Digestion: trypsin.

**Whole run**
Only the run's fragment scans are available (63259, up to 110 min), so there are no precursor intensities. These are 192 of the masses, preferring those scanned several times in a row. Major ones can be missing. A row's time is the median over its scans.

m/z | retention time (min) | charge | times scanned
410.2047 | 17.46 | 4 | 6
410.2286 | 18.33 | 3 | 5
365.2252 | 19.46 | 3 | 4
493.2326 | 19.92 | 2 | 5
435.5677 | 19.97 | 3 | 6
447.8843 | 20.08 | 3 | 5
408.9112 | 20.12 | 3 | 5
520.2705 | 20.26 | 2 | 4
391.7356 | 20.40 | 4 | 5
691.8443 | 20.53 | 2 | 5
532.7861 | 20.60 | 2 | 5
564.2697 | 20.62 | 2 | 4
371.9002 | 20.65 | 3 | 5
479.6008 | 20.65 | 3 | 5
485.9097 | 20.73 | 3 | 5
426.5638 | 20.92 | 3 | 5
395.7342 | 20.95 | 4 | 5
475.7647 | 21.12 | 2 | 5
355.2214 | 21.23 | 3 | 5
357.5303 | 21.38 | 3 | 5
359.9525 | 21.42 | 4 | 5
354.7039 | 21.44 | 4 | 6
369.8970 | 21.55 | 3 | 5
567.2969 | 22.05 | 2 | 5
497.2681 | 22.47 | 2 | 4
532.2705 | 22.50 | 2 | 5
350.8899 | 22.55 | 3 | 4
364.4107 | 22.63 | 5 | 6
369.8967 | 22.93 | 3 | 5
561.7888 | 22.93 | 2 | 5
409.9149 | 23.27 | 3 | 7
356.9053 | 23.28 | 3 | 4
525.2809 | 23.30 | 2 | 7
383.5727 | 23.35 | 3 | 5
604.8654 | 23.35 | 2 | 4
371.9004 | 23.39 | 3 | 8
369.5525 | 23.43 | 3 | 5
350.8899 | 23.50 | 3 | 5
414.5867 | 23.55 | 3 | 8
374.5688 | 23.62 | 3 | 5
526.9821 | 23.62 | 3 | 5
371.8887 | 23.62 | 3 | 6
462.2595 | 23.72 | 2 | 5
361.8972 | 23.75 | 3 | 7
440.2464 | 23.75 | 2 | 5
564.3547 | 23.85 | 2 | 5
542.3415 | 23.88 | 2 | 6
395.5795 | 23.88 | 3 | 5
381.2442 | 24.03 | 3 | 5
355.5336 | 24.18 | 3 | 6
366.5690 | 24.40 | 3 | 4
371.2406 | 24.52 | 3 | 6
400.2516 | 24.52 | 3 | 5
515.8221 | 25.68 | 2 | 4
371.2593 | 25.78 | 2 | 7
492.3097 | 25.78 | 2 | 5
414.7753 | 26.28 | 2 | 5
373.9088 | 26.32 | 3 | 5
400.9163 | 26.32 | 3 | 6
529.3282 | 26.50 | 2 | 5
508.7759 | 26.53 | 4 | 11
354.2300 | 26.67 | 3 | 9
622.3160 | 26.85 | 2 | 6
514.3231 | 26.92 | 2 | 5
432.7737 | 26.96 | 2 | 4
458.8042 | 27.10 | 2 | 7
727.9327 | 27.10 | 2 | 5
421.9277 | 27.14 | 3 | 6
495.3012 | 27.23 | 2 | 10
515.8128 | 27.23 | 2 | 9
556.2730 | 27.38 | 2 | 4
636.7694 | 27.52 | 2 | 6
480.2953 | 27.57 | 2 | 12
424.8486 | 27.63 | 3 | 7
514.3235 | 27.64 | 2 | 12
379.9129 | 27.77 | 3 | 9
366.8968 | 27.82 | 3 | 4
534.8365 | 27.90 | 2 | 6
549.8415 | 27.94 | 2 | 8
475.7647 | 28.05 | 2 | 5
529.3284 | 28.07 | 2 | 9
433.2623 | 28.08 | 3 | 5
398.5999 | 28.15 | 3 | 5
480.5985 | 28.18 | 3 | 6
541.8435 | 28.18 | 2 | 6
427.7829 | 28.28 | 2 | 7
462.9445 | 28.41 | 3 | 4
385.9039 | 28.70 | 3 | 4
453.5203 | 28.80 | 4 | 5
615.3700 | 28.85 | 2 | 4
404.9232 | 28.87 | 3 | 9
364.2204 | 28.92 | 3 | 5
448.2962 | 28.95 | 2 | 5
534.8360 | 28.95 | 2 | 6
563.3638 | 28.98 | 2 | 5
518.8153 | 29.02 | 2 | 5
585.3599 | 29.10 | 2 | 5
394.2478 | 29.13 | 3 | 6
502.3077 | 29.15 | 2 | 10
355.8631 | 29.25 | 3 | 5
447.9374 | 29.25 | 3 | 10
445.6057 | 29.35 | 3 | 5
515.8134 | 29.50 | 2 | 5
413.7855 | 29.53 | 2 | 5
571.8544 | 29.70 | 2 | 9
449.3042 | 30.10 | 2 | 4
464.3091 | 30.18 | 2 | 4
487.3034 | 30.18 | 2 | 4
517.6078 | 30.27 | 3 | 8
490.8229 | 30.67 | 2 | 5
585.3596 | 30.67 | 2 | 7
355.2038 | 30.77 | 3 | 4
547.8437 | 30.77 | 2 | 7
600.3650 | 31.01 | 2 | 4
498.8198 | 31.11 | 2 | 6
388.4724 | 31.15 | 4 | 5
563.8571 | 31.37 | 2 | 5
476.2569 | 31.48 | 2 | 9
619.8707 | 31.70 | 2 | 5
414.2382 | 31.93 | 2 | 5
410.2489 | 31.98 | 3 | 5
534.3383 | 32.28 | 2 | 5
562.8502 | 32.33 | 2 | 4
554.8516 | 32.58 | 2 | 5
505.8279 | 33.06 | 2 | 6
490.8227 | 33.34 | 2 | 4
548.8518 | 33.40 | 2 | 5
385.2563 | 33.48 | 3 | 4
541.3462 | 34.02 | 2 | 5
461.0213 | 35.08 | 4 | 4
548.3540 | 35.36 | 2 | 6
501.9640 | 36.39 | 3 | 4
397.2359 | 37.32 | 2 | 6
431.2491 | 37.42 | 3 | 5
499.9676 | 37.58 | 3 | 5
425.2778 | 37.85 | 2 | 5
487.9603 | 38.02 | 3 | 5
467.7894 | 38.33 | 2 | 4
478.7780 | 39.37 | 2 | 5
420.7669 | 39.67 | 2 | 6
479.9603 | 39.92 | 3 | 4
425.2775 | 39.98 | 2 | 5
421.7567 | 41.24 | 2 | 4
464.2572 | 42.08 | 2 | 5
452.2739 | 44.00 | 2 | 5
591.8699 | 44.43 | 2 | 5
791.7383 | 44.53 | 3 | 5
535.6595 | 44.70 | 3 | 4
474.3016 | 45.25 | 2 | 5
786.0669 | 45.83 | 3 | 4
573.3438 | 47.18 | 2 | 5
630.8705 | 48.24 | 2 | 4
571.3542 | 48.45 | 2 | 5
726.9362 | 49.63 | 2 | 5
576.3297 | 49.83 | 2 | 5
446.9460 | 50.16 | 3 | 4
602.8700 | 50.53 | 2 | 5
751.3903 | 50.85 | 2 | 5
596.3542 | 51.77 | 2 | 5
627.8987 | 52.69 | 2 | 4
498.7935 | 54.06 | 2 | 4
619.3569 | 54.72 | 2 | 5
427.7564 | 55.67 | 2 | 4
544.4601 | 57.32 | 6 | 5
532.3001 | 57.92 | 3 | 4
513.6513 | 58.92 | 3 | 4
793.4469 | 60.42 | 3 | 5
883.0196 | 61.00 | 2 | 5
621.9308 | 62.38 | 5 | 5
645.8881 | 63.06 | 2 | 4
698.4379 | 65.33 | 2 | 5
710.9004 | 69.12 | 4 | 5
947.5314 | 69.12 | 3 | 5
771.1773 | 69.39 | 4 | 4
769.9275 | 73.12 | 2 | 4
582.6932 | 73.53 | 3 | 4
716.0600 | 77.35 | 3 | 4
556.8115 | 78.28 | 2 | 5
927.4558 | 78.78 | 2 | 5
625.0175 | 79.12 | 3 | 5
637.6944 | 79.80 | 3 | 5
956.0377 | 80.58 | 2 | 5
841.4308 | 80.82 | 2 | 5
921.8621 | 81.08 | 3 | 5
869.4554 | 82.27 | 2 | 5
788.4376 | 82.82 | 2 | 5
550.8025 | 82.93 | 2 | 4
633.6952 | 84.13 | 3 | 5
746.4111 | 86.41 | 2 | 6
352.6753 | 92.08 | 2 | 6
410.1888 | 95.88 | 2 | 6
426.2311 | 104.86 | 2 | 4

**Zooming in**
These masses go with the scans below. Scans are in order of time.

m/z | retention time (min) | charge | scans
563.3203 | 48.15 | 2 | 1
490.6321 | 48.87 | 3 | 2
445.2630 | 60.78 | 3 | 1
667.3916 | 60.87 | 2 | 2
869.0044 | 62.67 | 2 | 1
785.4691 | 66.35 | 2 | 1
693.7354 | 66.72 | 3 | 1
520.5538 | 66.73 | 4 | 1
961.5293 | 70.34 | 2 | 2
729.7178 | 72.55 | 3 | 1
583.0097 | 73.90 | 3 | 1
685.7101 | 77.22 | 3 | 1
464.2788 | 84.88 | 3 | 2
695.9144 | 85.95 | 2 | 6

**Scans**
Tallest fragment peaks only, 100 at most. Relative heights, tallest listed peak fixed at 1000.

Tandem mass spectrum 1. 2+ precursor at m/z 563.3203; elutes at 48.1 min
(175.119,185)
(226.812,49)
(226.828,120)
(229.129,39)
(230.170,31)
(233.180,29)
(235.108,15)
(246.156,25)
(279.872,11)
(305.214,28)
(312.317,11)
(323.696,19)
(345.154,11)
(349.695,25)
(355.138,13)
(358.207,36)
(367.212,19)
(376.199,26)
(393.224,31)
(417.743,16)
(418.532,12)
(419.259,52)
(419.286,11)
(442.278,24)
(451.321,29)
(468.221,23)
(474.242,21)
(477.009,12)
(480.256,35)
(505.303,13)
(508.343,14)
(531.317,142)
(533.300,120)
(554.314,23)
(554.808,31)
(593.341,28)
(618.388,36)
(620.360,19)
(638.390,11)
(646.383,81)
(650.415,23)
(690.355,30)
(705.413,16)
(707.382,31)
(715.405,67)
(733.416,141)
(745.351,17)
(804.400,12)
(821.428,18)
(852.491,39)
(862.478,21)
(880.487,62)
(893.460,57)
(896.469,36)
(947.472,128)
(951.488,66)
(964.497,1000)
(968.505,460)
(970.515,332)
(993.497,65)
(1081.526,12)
Peak assignments: y1 (175.12) | y2 (246.16) | y3 (393.22) | y4 (480.26) | y5 (593.34) | y6 (707.38) | b1 (419.26) | b2 (533.30) | b3 (646.38) | b4 (733.42) | b5 (880.49) | y2-17 (229.13) | y3-17 (376.20) | y6-17 (690.36) | b4-18 (715.41) | b5-18 (862.48) | a2 (505.30) | a3 (618.39) | a5 (852.49) | prec-18^2+ (554.31) | prec-17^2+ (554.81) | cleaved tag (305.21)
Peptide: (tmtpro)-NNLSFAR (0.99)

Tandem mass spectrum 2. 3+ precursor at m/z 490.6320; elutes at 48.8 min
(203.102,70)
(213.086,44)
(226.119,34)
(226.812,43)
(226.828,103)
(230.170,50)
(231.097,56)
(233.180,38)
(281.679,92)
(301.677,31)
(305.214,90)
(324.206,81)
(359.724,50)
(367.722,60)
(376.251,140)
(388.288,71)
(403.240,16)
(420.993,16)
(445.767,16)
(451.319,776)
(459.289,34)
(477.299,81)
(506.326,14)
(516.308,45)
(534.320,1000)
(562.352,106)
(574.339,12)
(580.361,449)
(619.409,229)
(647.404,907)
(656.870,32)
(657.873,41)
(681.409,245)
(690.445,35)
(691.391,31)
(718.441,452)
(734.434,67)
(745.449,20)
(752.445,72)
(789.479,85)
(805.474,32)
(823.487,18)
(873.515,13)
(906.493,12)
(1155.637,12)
Peak assignments: y1 (451.32) | y2 (580.36) | y3 (681.41) | y4 (752.45) | y5 (823.49) | b1 (376.25) | b2 (477.30) | b3 (534.32) | b4 (647.40) | b5 (718.44) | b6 (789.48) | y2-18 (562.35) | y2-18^2+ (281.68) | y4-18 (734.43) | y4-18^2+ (367.72) | y5-18 (805.47) | y5-18^2+ (403.24) | b2-18 (459.29) | b3-18 (516.31) | a3 (506.33) | a4 (619.41) | a5 (690.45) | int(TE-28) (203.10) | int(TE-18) (213.09) | int(TE) (231.10) | cleaved tag (305.21)
Peptide: (tmtpro)-ATGLAATEK(tmtpro) (0.99)

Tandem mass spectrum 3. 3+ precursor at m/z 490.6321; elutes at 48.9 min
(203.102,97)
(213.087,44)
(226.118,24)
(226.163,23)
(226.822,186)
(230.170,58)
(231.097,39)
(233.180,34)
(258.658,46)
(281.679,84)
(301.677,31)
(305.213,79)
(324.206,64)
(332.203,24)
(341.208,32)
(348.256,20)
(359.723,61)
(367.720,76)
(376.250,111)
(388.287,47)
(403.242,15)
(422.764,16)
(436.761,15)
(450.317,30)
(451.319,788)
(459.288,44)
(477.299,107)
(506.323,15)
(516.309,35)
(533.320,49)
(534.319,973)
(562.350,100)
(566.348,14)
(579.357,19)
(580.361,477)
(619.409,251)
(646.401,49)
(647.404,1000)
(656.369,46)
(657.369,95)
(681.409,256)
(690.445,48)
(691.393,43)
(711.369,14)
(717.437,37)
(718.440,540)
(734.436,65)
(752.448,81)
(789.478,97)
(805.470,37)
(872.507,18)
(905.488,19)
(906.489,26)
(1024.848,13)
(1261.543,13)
The same precursor as scan 2 and at about the same time. The peaks in common include scan 2's b3, b4, b5, b6, y1, y2, y3 and y4.
Peak assignments: y1 (451.32) | y1^2+ (226.16) | y2 (580.36) | y3 (681.41) | y3^2+ (341.21) | y4 (752.45) | b1 (376.25) | b2 (477.30) | b3 (534.32) | b4 (647.40) | b5 (718.44) | b6 (789.48) | y2-18 (562.35) | y2-18^2+ (281.68) | y3-18^2+ (332.20) | y4-18 (734.44) | y4-18^2+ (367.72) | y5-18 (805.47) | y5-18^2+ (403.24) | b2-18 (459.29) | b3-18 (516.31) | b7-18 (872.51) | a1 (348.26) | a3 (506.32) | a4 (619.41) | a5 (690.45) | int(TE-28) (203.10) | int(TE-18) (213.09) | int(TE) (231.10) | cleaved tag (305.21)
Peptide: (tmtpro)-ATGLAATEK(tmtpro) (0.99)

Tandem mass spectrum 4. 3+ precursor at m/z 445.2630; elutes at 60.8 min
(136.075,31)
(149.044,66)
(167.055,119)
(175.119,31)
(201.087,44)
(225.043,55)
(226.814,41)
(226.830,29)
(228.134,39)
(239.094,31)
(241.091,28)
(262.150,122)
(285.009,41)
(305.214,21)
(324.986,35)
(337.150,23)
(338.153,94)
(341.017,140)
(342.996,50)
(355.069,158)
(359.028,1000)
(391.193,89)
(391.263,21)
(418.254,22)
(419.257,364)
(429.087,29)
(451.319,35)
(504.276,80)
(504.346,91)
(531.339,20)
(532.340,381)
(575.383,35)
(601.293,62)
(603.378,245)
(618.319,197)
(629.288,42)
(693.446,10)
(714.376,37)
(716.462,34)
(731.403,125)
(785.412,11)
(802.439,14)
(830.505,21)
Peak assignments: y1 (175.12) | y2 (262.15) | y3 (391.19) | y4 (504.28) | y5 (618.32) | y6 (731.40) | y7 (802.44) | b1 (419.26) | b2 (532.34) | b3 (603.38) | b4 (716.46) | b5 (830.51) | y5-17 (601.29) | y6-17 (714.38) | y7-17 (785.41) | a1 (391.26) | a2 (504.35) | a3 (575.38) | int(LN) (228.13) | cleaved tag (305.21)
Peptide: (tmtpro)-NLALNIESR (0.99)

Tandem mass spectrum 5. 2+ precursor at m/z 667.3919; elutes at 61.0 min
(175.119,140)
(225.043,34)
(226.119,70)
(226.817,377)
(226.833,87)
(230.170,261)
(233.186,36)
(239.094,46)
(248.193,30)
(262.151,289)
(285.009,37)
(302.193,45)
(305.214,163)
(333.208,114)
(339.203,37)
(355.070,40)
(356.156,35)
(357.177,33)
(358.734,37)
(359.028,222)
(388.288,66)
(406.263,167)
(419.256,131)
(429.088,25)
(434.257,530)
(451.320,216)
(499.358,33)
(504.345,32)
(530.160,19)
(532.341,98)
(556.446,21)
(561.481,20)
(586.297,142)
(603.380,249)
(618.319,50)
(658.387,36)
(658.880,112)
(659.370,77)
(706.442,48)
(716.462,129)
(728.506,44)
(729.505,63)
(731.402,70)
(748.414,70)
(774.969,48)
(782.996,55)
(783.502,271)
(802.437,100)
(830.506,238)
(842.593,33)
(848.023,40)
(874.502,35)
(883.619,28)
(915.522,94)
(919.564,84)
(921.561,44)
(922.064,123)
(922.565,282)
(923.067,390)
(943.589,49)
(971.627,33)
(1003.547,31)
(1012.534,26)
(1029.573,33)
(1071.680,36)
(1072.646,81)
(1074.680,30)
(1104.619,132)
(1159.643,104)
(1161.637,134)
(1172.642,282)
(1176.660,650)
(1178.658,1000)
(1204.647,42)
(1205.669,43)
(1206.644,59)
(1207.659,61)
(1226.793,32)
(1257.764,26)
The same neutral mass as scan 4, at another charge and at about the same time. Recurring here: that scan's b3, b4, b5, y1, y2, y5, y6 and y7.
Peak assignments: y1 (175.12) | y2 (262.15) | y5 (618.32) | y6 (731.40) | y7 (802.44) | y8 (915.52) | b1 (419.26) | b2 (532.34) | b3 (603.38) | b4 (716.46) | b5 (830.51) | b6 (943.59) | a2 (504.35) | prec-18^2+ (658.39) | prec-17^2+ (658.88) | int(NIE) (357.18) | cleaved tag (305.21)
Peptide: (tmtpro)-NLALNIESR (0.99)

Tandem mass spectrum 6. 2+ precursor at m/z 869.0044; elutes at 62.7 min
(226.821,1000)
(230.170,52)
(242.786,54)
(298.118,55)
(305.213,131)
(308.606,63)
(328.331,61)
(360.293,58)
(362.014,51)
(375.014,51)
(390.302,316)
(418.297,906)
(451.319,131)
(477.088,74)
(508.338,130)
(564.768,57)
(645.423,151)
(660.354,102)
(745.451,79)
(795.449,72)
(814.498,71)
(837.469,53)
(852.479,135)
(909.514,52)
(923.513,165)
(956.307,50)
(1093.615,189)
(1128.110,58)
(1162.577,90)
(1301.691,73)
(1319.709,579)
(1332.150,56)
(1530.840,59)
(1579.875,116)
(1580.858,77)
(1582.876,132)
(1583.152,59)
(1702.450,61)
Peak assignments: y1 (451.32) | y2 (508.34) | y5 (795.45) | y6 (852.48) | y7 (923.51) | y9 (1093.62) | y11 (1319.71) | y11^2+ (660.35) | b1 (418.30) | b5 (814.50) | y11-18 (1301.69) | a1 (390.30) | cleaved tag (305.21)
Peptide: (tmtpro)-IPEGLAGGTEGK(tmtpro) (0.99)

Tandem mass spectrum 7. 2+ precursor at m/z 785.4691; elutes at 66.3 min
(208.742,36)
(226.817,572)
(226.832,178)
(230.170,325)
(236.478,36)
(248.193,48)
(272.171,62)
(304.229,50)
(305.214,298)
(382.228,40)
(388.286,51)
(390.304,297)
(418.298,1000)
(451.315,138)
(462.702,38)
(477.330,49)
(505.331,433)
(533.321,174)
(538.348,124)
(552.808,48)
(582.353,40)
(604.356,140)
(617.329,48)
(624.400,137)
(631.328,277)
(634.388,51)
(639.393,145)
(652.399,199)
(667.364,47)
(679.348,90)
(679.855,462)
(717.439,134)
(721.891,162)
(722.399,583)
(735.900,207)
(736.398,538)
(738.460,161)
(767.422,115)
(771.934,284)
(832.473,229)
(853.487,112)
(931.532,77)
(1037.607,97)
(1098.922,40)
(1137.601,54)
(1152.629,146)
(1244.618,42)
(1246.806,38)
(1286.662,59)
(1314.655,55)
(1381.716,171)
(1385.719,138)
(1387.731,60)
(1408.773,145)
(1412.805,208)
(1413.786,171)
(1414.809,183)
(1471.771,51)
Peak assignments: y1 (451.32) | y2 (538.35) | y3 (639.39) | y4 (738.46) | y5 (853.49) | y7 (1037.61) | y8 (1152.63) | b1 (418.30) | b2 (533.32) | b3 (604.36) | b4 (717.44) | b5 (832.47) | b6 (931.53) | a2 (505.33) | cleaved tag (305.21)
Peptide: (tmtpro)-IDAIDVTSK(tmtpro) (0.99)

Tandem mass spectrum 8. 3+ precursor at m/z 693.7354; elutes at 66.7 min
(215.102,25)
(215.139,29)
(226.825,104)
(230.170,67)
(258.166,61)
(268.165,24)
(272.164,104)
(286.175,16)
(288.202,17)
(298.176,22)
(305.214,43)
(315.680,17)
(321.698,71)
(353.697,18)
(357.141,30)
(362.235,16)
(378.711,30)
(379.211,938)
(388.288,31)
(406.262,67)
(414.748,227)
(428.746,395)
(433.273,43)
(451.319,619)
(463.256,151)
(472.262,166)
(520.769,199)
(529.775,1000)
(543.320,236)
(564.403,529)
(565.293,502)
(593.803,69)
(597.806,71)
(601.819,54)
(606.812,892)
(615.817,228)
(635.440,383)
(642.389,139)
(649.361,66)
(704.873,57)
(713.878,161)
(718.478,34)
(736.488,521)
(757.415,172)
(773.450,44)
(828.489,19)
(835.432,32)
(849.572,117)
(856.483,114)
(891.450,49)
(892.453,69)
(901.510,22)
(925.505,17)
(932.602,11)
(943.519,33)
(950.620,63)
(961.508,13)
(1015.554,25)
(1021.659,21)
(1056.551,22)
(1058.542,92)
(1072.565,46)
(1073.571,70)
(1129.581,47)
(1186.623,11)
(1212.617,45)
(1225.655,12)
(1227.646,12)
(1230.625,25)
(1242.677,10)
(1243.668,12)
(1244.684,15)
Peak assignments: y1 (451.32) | y2 (564.40) | y3 (635.44) | y4 (736.49) | y5 (849.57) | y6 (950.62) | y7 (1021.66) | b1 (406.26) | b2 (543.32) | b2^2+ (272.16) | b3 (642.39) | b3^2+ (321.70) | b4 (757.42) | b4^2+ (379.21) | b5 (856.48) | b5^2+ (428.75) | b6 (943.52) | b6^2+ (472.26) | b7 (1058.54) | b7^2+ (529.78) | b8 (1129.58) | b8^2+ (565.29) | b9 (1230.63) | b9^2+ (615.82) | y4-18 (718.48) | y6-18 (932.60) | b6-18 (925.51) | b6-18^2+ (463.26) | b7-18^2+ (520.77) | b9-18 (1212.62) | b9-18^2+ (606.81) | b11-18^2+ (713.88) | a5 (828.49) | int(VD) (215.10) | int(TL) (215.14) | int(ATL-18) (268.17) | int(ATL) (286.18) | cleaved tag (305.21)
Peptide: (tmtpro)-THVDVSDATLTALK(tmtpro) (0.99)

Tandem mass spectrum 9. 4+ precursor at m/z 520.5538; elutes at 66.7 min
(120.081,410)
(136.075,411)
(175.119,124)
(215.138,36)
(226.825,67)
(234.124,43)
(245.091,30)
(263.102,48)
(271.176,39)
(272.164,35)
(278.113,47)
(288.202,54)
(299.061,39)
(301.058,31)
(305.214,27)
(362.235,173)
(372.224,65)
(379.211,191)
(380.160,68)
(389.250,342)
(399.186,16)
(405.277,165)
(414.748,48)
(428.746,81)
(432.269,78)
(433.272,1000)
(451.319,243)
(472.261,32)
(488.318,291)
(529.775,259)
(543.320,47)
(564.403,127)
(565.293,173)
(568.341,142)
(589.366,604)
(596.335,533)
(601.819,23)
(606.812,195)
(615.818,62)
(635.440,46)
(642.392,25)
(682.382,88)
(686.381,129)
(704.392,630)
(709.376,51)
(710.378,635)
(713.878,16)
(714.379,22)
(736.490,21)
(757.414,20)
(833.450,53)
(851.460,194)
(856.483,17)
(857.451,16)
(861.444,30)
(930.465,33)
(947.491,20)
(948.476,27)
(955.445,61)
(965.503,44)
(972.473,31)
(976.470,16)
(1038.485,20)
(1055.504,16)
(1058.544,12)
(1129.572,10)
Same neutral mass as scan 8, in a different charge state and at about the same time. Shared peaks include scan 8's b7^2+, b8, b8^2+, b9^2+, y1, y2, y3 and y4.
Peak assignments: y1 (451.32) | y2 (564.40) | y3 (635.44) | y4 (736.49) | b2 (543.32) | b2^2+ (272.16) | b3 (642.39) | b4 (757.41) | b4^2+ (379.21) | b5 (856.48) | b5^2+ (428.75) | b6^2+ (472.26) | b7 (1058.54) | b7^2+ (529.78) | b8 (1129.57) | b8^2+ (565.29) | b9^2+ (615.82) | b9-18^2+ (606.81) | b11-18^2+ (713.88) | cleaved tag (305.21) | b11-18^2+ isotope (714.38)
Peptide: (tmtpro)-THVDVSDATLTALK(tmtpro) (0.99)
Another precursor seems to contribute: (tmtpro)-GAYNFDTVTLR/3 at m/z 520.95, with y1 (175.12) | y2 (288.20) | y3 (389.25) | b2 (433.27) | y4 (488.32) | y5 (589.37) | b3 (596.34) | y6 (704.39) | b4 (710.38) | y7 (851.46) | b5 (857.45) | y8 (965.50) | b6 (972.47)

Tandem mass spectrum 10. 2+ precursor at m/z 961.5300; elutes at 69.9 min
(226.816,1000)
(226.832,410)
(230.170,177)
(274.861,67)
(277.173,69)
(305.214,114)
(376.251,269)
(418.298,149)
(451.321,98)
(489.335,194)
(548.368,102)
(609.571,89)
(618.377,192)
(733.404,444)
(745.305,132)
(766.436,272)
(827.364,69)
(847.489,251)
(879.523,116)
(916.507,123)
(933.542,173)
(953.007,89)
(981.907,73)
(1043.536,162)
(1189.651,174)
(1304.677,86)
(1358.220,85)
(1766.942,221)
Peak assignments: y1 (451.32) | y4 (766.44) | y5 (879.52) | y7 (1189.65) | y8 (1304.68) | b1 (376.25) | b2 (489.34) | b3 (618.38) | b4 (733.40) | b6 (1043.54) | prec-17^2+ (953.01) | cleaved tag (305.21)
Peptide: (tmtpro)-AIEN(deam)FYISNNK(tmtpro) (0.99)

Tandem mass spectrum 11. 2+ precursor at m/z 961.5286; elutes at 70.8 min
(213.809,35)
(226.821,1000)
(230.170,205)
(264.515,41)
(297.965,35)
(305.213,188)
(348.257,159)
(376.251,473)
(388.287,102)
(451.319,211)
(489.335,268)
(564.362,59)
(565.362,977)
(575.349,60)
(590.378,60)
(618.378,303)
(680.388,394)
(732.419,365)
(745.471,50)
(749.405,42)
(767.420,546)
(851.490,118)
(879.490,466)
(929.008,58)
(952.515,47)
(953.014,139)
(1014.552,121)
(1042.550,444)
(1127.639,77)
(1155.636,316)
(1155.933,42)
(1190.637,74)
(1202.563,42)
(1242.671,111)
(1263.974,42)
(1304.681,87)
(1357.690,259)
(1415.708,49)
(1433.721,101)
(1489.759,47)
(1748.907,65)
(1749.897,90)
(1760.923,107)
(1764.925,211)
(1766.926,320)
Same precursor as scan 10. A modification may sit on another residue here, which would move the fragments between the two sites. The peaks in common include scan 10's b1, b2, b3, y1 and y8.
Peak assignments: y1 (451.32) | y2 (565.36) | y3 (680.39) | y4 (767.42) | y7 (1190.64) | y8 (1304.68) | y9 (1433.72) | b1 (376.25) | b2 (489.34) | b3 (618.38) | b4 (732.42) | b5 (879.49) | b6 (1042.55) | b7 (1155.64) | b8 (1242.67) | b9 (1357.69) | y4-18 (749.41) | y9-18 (1415.71) | a1 (348.26) | a3 (590.38) | a5 (851.49) | a6 (1014.55) | a7 (1127.64) | prec-18^2+ (952.52) | prec-17^2+ (953.01) | cleaved tag (305.21)
Peptide: (tmtpro)-AIENFYISN(deam)NK(tmtpro) (0.99)

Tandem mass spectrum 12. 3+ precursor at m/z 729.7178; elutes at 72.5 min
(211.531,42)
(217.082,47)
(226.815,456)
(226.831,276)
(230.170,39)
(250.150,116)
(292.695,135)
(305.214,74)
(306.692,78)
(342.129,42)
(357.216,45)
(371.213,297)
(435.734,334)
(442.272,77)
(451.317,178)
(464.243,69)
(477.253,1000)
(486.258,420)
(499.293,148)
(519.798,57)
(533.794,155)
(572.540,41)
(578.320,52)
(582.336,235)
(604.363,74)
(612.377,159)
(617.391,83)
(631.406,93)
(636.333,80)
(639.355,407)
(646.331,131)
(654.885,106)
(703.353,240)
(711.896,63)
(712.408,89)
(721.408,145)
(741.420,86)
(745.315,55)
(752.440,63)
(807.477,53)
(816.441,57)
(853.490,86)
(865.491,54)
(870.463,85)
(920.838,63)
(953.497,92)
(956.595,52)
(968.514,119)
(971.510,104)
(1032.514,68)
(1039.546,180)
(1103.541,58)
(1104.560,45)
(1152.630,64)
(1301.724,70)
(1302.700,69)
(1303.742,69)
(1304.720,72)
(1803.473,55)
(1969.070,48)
Peak assignments: y6 (646.33) | y7 (703.35) | y8 (816.44) | y10 (1032.51) | y11 (1103.54) | b1 (442.27) | b2 (499.29) | b2^2+ (250.15) | b3 (612.38) | b3^2+ (306.69) | b4 (741.42) | b4^2+ (371.21) | b5 (870.46) | b5^2+ (435.73) | b6 (971.51) | b6^2+ (486.26) | b8^2+ (578.32) | y6-64 (582.34) | y7-64 (639.36) | y8-64 (752.44) | y9-64 (853.49) | y10-64 (968.51) | y11-64 (1039.55) | y12-64 (1152.63) | b6-18 (953.50) | b6-18^2+ (477.25) | b7-18^2+ (533.79) | int(DT) (217.08) | cleaved tag (305.21)
Peptide: (tmtpro)-HGLEQ(deam)TIADTLGPGGIM(ox)R (0.55); or (tmtpro)-HGLEQ(deam)TIADTLGP(ox)GGIMR (0.40)

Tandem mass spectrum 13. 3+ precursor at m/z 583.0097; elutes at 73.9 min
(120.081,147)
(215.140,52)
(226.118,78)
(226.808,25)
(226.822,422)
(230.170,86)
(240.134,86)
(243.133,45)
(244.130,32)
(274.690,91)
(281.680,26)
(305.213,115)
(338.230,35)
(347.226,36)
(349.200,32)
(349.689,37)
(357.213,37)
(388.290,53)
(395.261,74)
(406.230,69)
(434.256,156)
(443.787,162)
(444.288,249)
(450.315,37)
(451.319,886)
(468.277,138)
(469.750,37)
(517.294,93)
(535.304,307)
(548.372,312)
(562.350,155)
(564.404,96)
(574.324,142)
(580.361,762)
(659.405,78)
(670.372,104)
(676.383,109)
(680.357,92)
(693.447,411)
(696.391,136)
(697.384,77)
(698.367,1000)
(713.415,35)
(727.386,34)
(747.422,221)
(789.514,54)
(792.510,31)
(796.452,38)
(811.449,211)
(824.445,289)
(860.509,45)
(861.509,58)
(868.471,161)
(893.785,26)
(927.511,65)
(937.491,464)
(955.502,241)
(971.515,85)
Peak assignments: y1 (451.32) | y2 (580.36) | y3 (693.45) | y3^2+ (347.23) | y4 (792.51) | b1 (434.26) | b2 (535.30) | b3 (698.37) | b4 (811.45) | b5 (868.47) | b6 (955.50) | y2-18 (562.35) | y2-18^2+ (281.68) | b2-18 (517.29) | b3-18 (680.36) | b6-18 (937.49) | a3 (670.37) | a6 (927.51) | int(LE-28) (215.14) | int(GSV-18) (226.12) | int(LE) (243.13) | int(GSV) (244.13) | int(IGSV) (357.21) | cleaved tag (305.21)
Peptide: (tmtpro)-ETYIGSVLEK(tmtpro) (0.99)
Another precursor seems to contribute: (tmtpro)-EELAIPPQIK(tmtpro)/3 at m/z 582.69, with y2 (564.40) | b3 (676.38) | b4 (747.42) | y4 (789.51) | b5 (860.51)

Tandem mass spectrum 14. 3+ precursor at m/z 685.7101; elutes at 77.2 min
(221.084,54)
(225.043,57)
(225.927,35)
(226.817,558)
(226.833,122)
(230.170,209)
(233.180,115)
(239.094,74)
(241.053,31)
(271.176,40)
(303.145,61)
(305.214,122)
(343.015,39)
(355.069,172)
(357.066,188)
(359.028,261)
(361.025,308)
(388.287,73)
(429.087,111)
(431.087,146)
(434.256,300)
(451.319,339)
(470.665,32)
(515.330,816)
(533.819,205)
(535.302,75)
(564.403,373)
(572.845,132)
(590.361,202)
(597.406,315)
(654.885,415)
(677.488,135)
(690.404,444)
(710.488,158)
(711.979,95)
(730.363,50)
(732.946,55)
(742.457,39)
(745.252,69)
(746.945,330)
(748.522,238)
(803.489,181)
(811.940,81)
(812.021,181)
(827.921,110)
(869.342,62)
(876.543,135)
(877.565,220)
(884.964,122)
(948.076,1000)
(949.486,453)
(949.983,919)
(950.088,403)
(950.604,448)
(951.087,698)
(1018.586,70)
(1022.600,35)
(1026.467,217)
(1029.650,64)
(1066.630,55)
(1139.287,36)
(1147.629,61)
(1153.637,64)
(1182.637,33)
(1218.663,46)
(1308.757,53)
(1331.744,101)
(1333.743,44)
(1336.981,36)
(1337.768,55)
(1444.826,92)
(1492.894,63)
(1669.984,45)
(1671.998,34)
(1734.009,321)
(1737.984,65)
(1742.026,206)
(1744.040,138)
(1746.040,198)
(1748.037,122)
Peak assignments: y5 (597.41) | y6 (710.49) | y8 (1029.65) | y8^2+ (515.33) | y9^2+ (572.85) | b1 (434.26) | b2 (535.30) | b6 (1026.47) | b11^2+ (827.92) | y2-17 (271.18) | cleaved tag (305.21)
Peptide: (tmtpro)-Q(deam)TFNDDYRIPVLIR (0.75); or something unlisted (0.25)

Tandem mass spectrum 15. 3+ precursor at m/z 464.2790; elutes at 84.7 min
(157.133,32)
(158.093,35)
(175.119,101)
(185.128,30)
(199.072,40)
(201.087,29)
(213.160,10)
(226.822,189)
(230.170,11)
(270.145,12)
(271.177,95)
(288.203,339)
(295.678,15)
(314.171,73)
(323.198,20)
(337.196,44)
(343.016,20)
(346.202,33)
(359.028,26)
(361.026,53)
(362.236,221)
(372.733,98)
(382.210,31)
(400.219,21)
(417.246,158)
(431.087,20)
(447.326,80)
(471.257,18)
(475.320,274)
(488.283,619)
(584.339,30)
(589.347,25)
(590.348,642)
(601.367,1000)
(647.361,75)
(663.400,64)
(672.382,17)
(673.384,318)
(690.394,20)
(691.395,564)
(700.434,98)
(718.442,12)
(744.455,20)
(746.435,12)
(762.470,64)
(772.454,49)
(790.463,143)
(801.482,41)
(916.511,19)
Peak assignments: y1 (175.12) | y2 (288.20) | y3 (417.25) | y4 (488.28) | y5 (601.37) | y6 (700.43) | y7 (801.48) | y8 (916.51) | b1 (362.24) | b2 (475.32) | b3 (590.35) | b4 (691.40) | b5 (790.46) | y1-17 (158.09) | y2-17 (271.18) | y3-17 (400.22) | y4-17 (471.26) | y5-17 (584.34) | b4-18 (673.38) | b5-18 (772.45) | a2 (447.33) | a4 (663.40) | a5 (762.47) | int(LA-28) (157.13) | int(LA) (185.13) | int(AE) (201.09) | int(VL) (213.16) | int(LAE) (314.17)
Peptide: (tmtpro)-GIDTVLAELR (0.99)

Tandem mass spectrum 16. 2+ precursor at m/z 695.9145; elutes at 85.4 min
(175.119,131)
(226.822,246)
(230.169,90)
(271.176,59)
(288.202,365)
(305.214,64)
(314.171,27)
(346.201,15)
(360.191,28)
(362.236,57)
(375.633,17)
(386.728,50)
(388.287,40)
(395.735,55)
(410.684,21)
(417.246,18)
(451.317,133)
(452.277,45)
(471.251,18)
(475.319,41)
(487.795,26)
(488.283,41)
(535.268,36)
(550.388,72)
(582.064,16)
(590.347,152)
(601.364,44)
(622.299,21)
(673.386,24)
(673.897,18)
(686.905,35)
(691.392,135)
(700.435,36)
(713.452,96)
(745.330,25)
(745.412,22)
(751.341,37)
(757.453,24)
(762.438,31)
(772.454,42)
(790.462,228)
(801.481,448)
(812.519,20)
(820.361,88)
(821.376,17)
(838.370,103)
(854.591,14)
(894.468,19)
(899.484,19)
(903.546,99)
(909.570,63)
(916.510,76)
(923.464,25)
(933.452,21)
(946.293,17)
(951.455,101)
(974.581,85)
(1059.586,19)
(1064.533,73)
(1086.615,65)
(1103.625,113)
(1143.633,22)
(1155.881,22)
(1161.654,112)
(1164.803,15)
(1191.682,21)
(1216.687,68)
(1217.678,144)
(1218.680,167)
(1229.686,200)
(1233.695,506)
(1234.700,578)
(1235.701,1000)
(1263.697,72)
Same neutral mass as scan 15, at another charge. Recurring here: that scan's y1, y2, y3, y4, y5, y6, y7 and y8.
Peak assignments: y1 (175.12) | y2 (288.20) | y3 (417.25) | y4 (488.28) | y5 (601.36) | y6 (700.44) | y7 (801.48) | y8 (916.51) | b1 (362.24) | b2 (475.32) | b3 (590.35) | b4 (691.39) | b5 (790.46) | b6 (903.55) | b7 (974.58) | b8 (1103.63) | y2-17 (271.18) | y4-17 (471.25) | y8-17 (899.48) | b4-18 (673.39) | b5-18 (772.45) | prec-18^2+ (686.91) | int(LAE) (314.17) | cleaved tag (305.21)
Peptide: (tmtpro)-GIDTVLAELR (0.99)

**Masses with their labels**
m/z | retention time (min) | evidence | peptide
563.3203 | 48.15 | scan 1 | (tmtpro)-NNLSFAR
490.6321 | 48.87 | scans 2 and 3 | (tmtpro)-ATGLAATEK(tmtpro)
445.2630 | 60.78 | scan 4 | (tmtpro)-NLALNIESR
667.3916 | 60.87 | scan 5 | (tmtpro)-NLALNIESR
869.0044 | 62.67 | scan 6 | (tmtpro)-IPEGLAGGTEGK(tmtpro)
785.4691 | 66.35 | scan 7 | (tmtpro)-IDAIDVTSK(tmtpro)
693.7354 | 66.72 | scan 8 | (tmtpro)-THVDVSDATLTALK(tmtpro)
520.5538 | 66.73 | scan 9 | (tmtpro)-THVDVSDATLTALK(tmtpro)
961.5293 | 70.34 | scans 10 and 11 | (tmtpro)-AIENFYISN(deam)NK(tmtpro)
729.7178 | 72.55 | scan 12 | (tmtpro)-HGLEQ(deam)TIADTLGPGGIM(ox)R (site uncertain)
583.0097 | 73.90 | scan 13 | (tmtpro)-ETYIGSVLEK(tmtpro)
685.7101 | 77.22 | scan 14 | (tmtpro)-Q(deam)TFNDDYRIPVLIR (uncertain)
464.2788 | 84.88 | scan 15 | (tmtpro)-GIDTVLAELR
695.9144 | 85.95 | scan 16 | (tmtpro)-GIDTVLAELR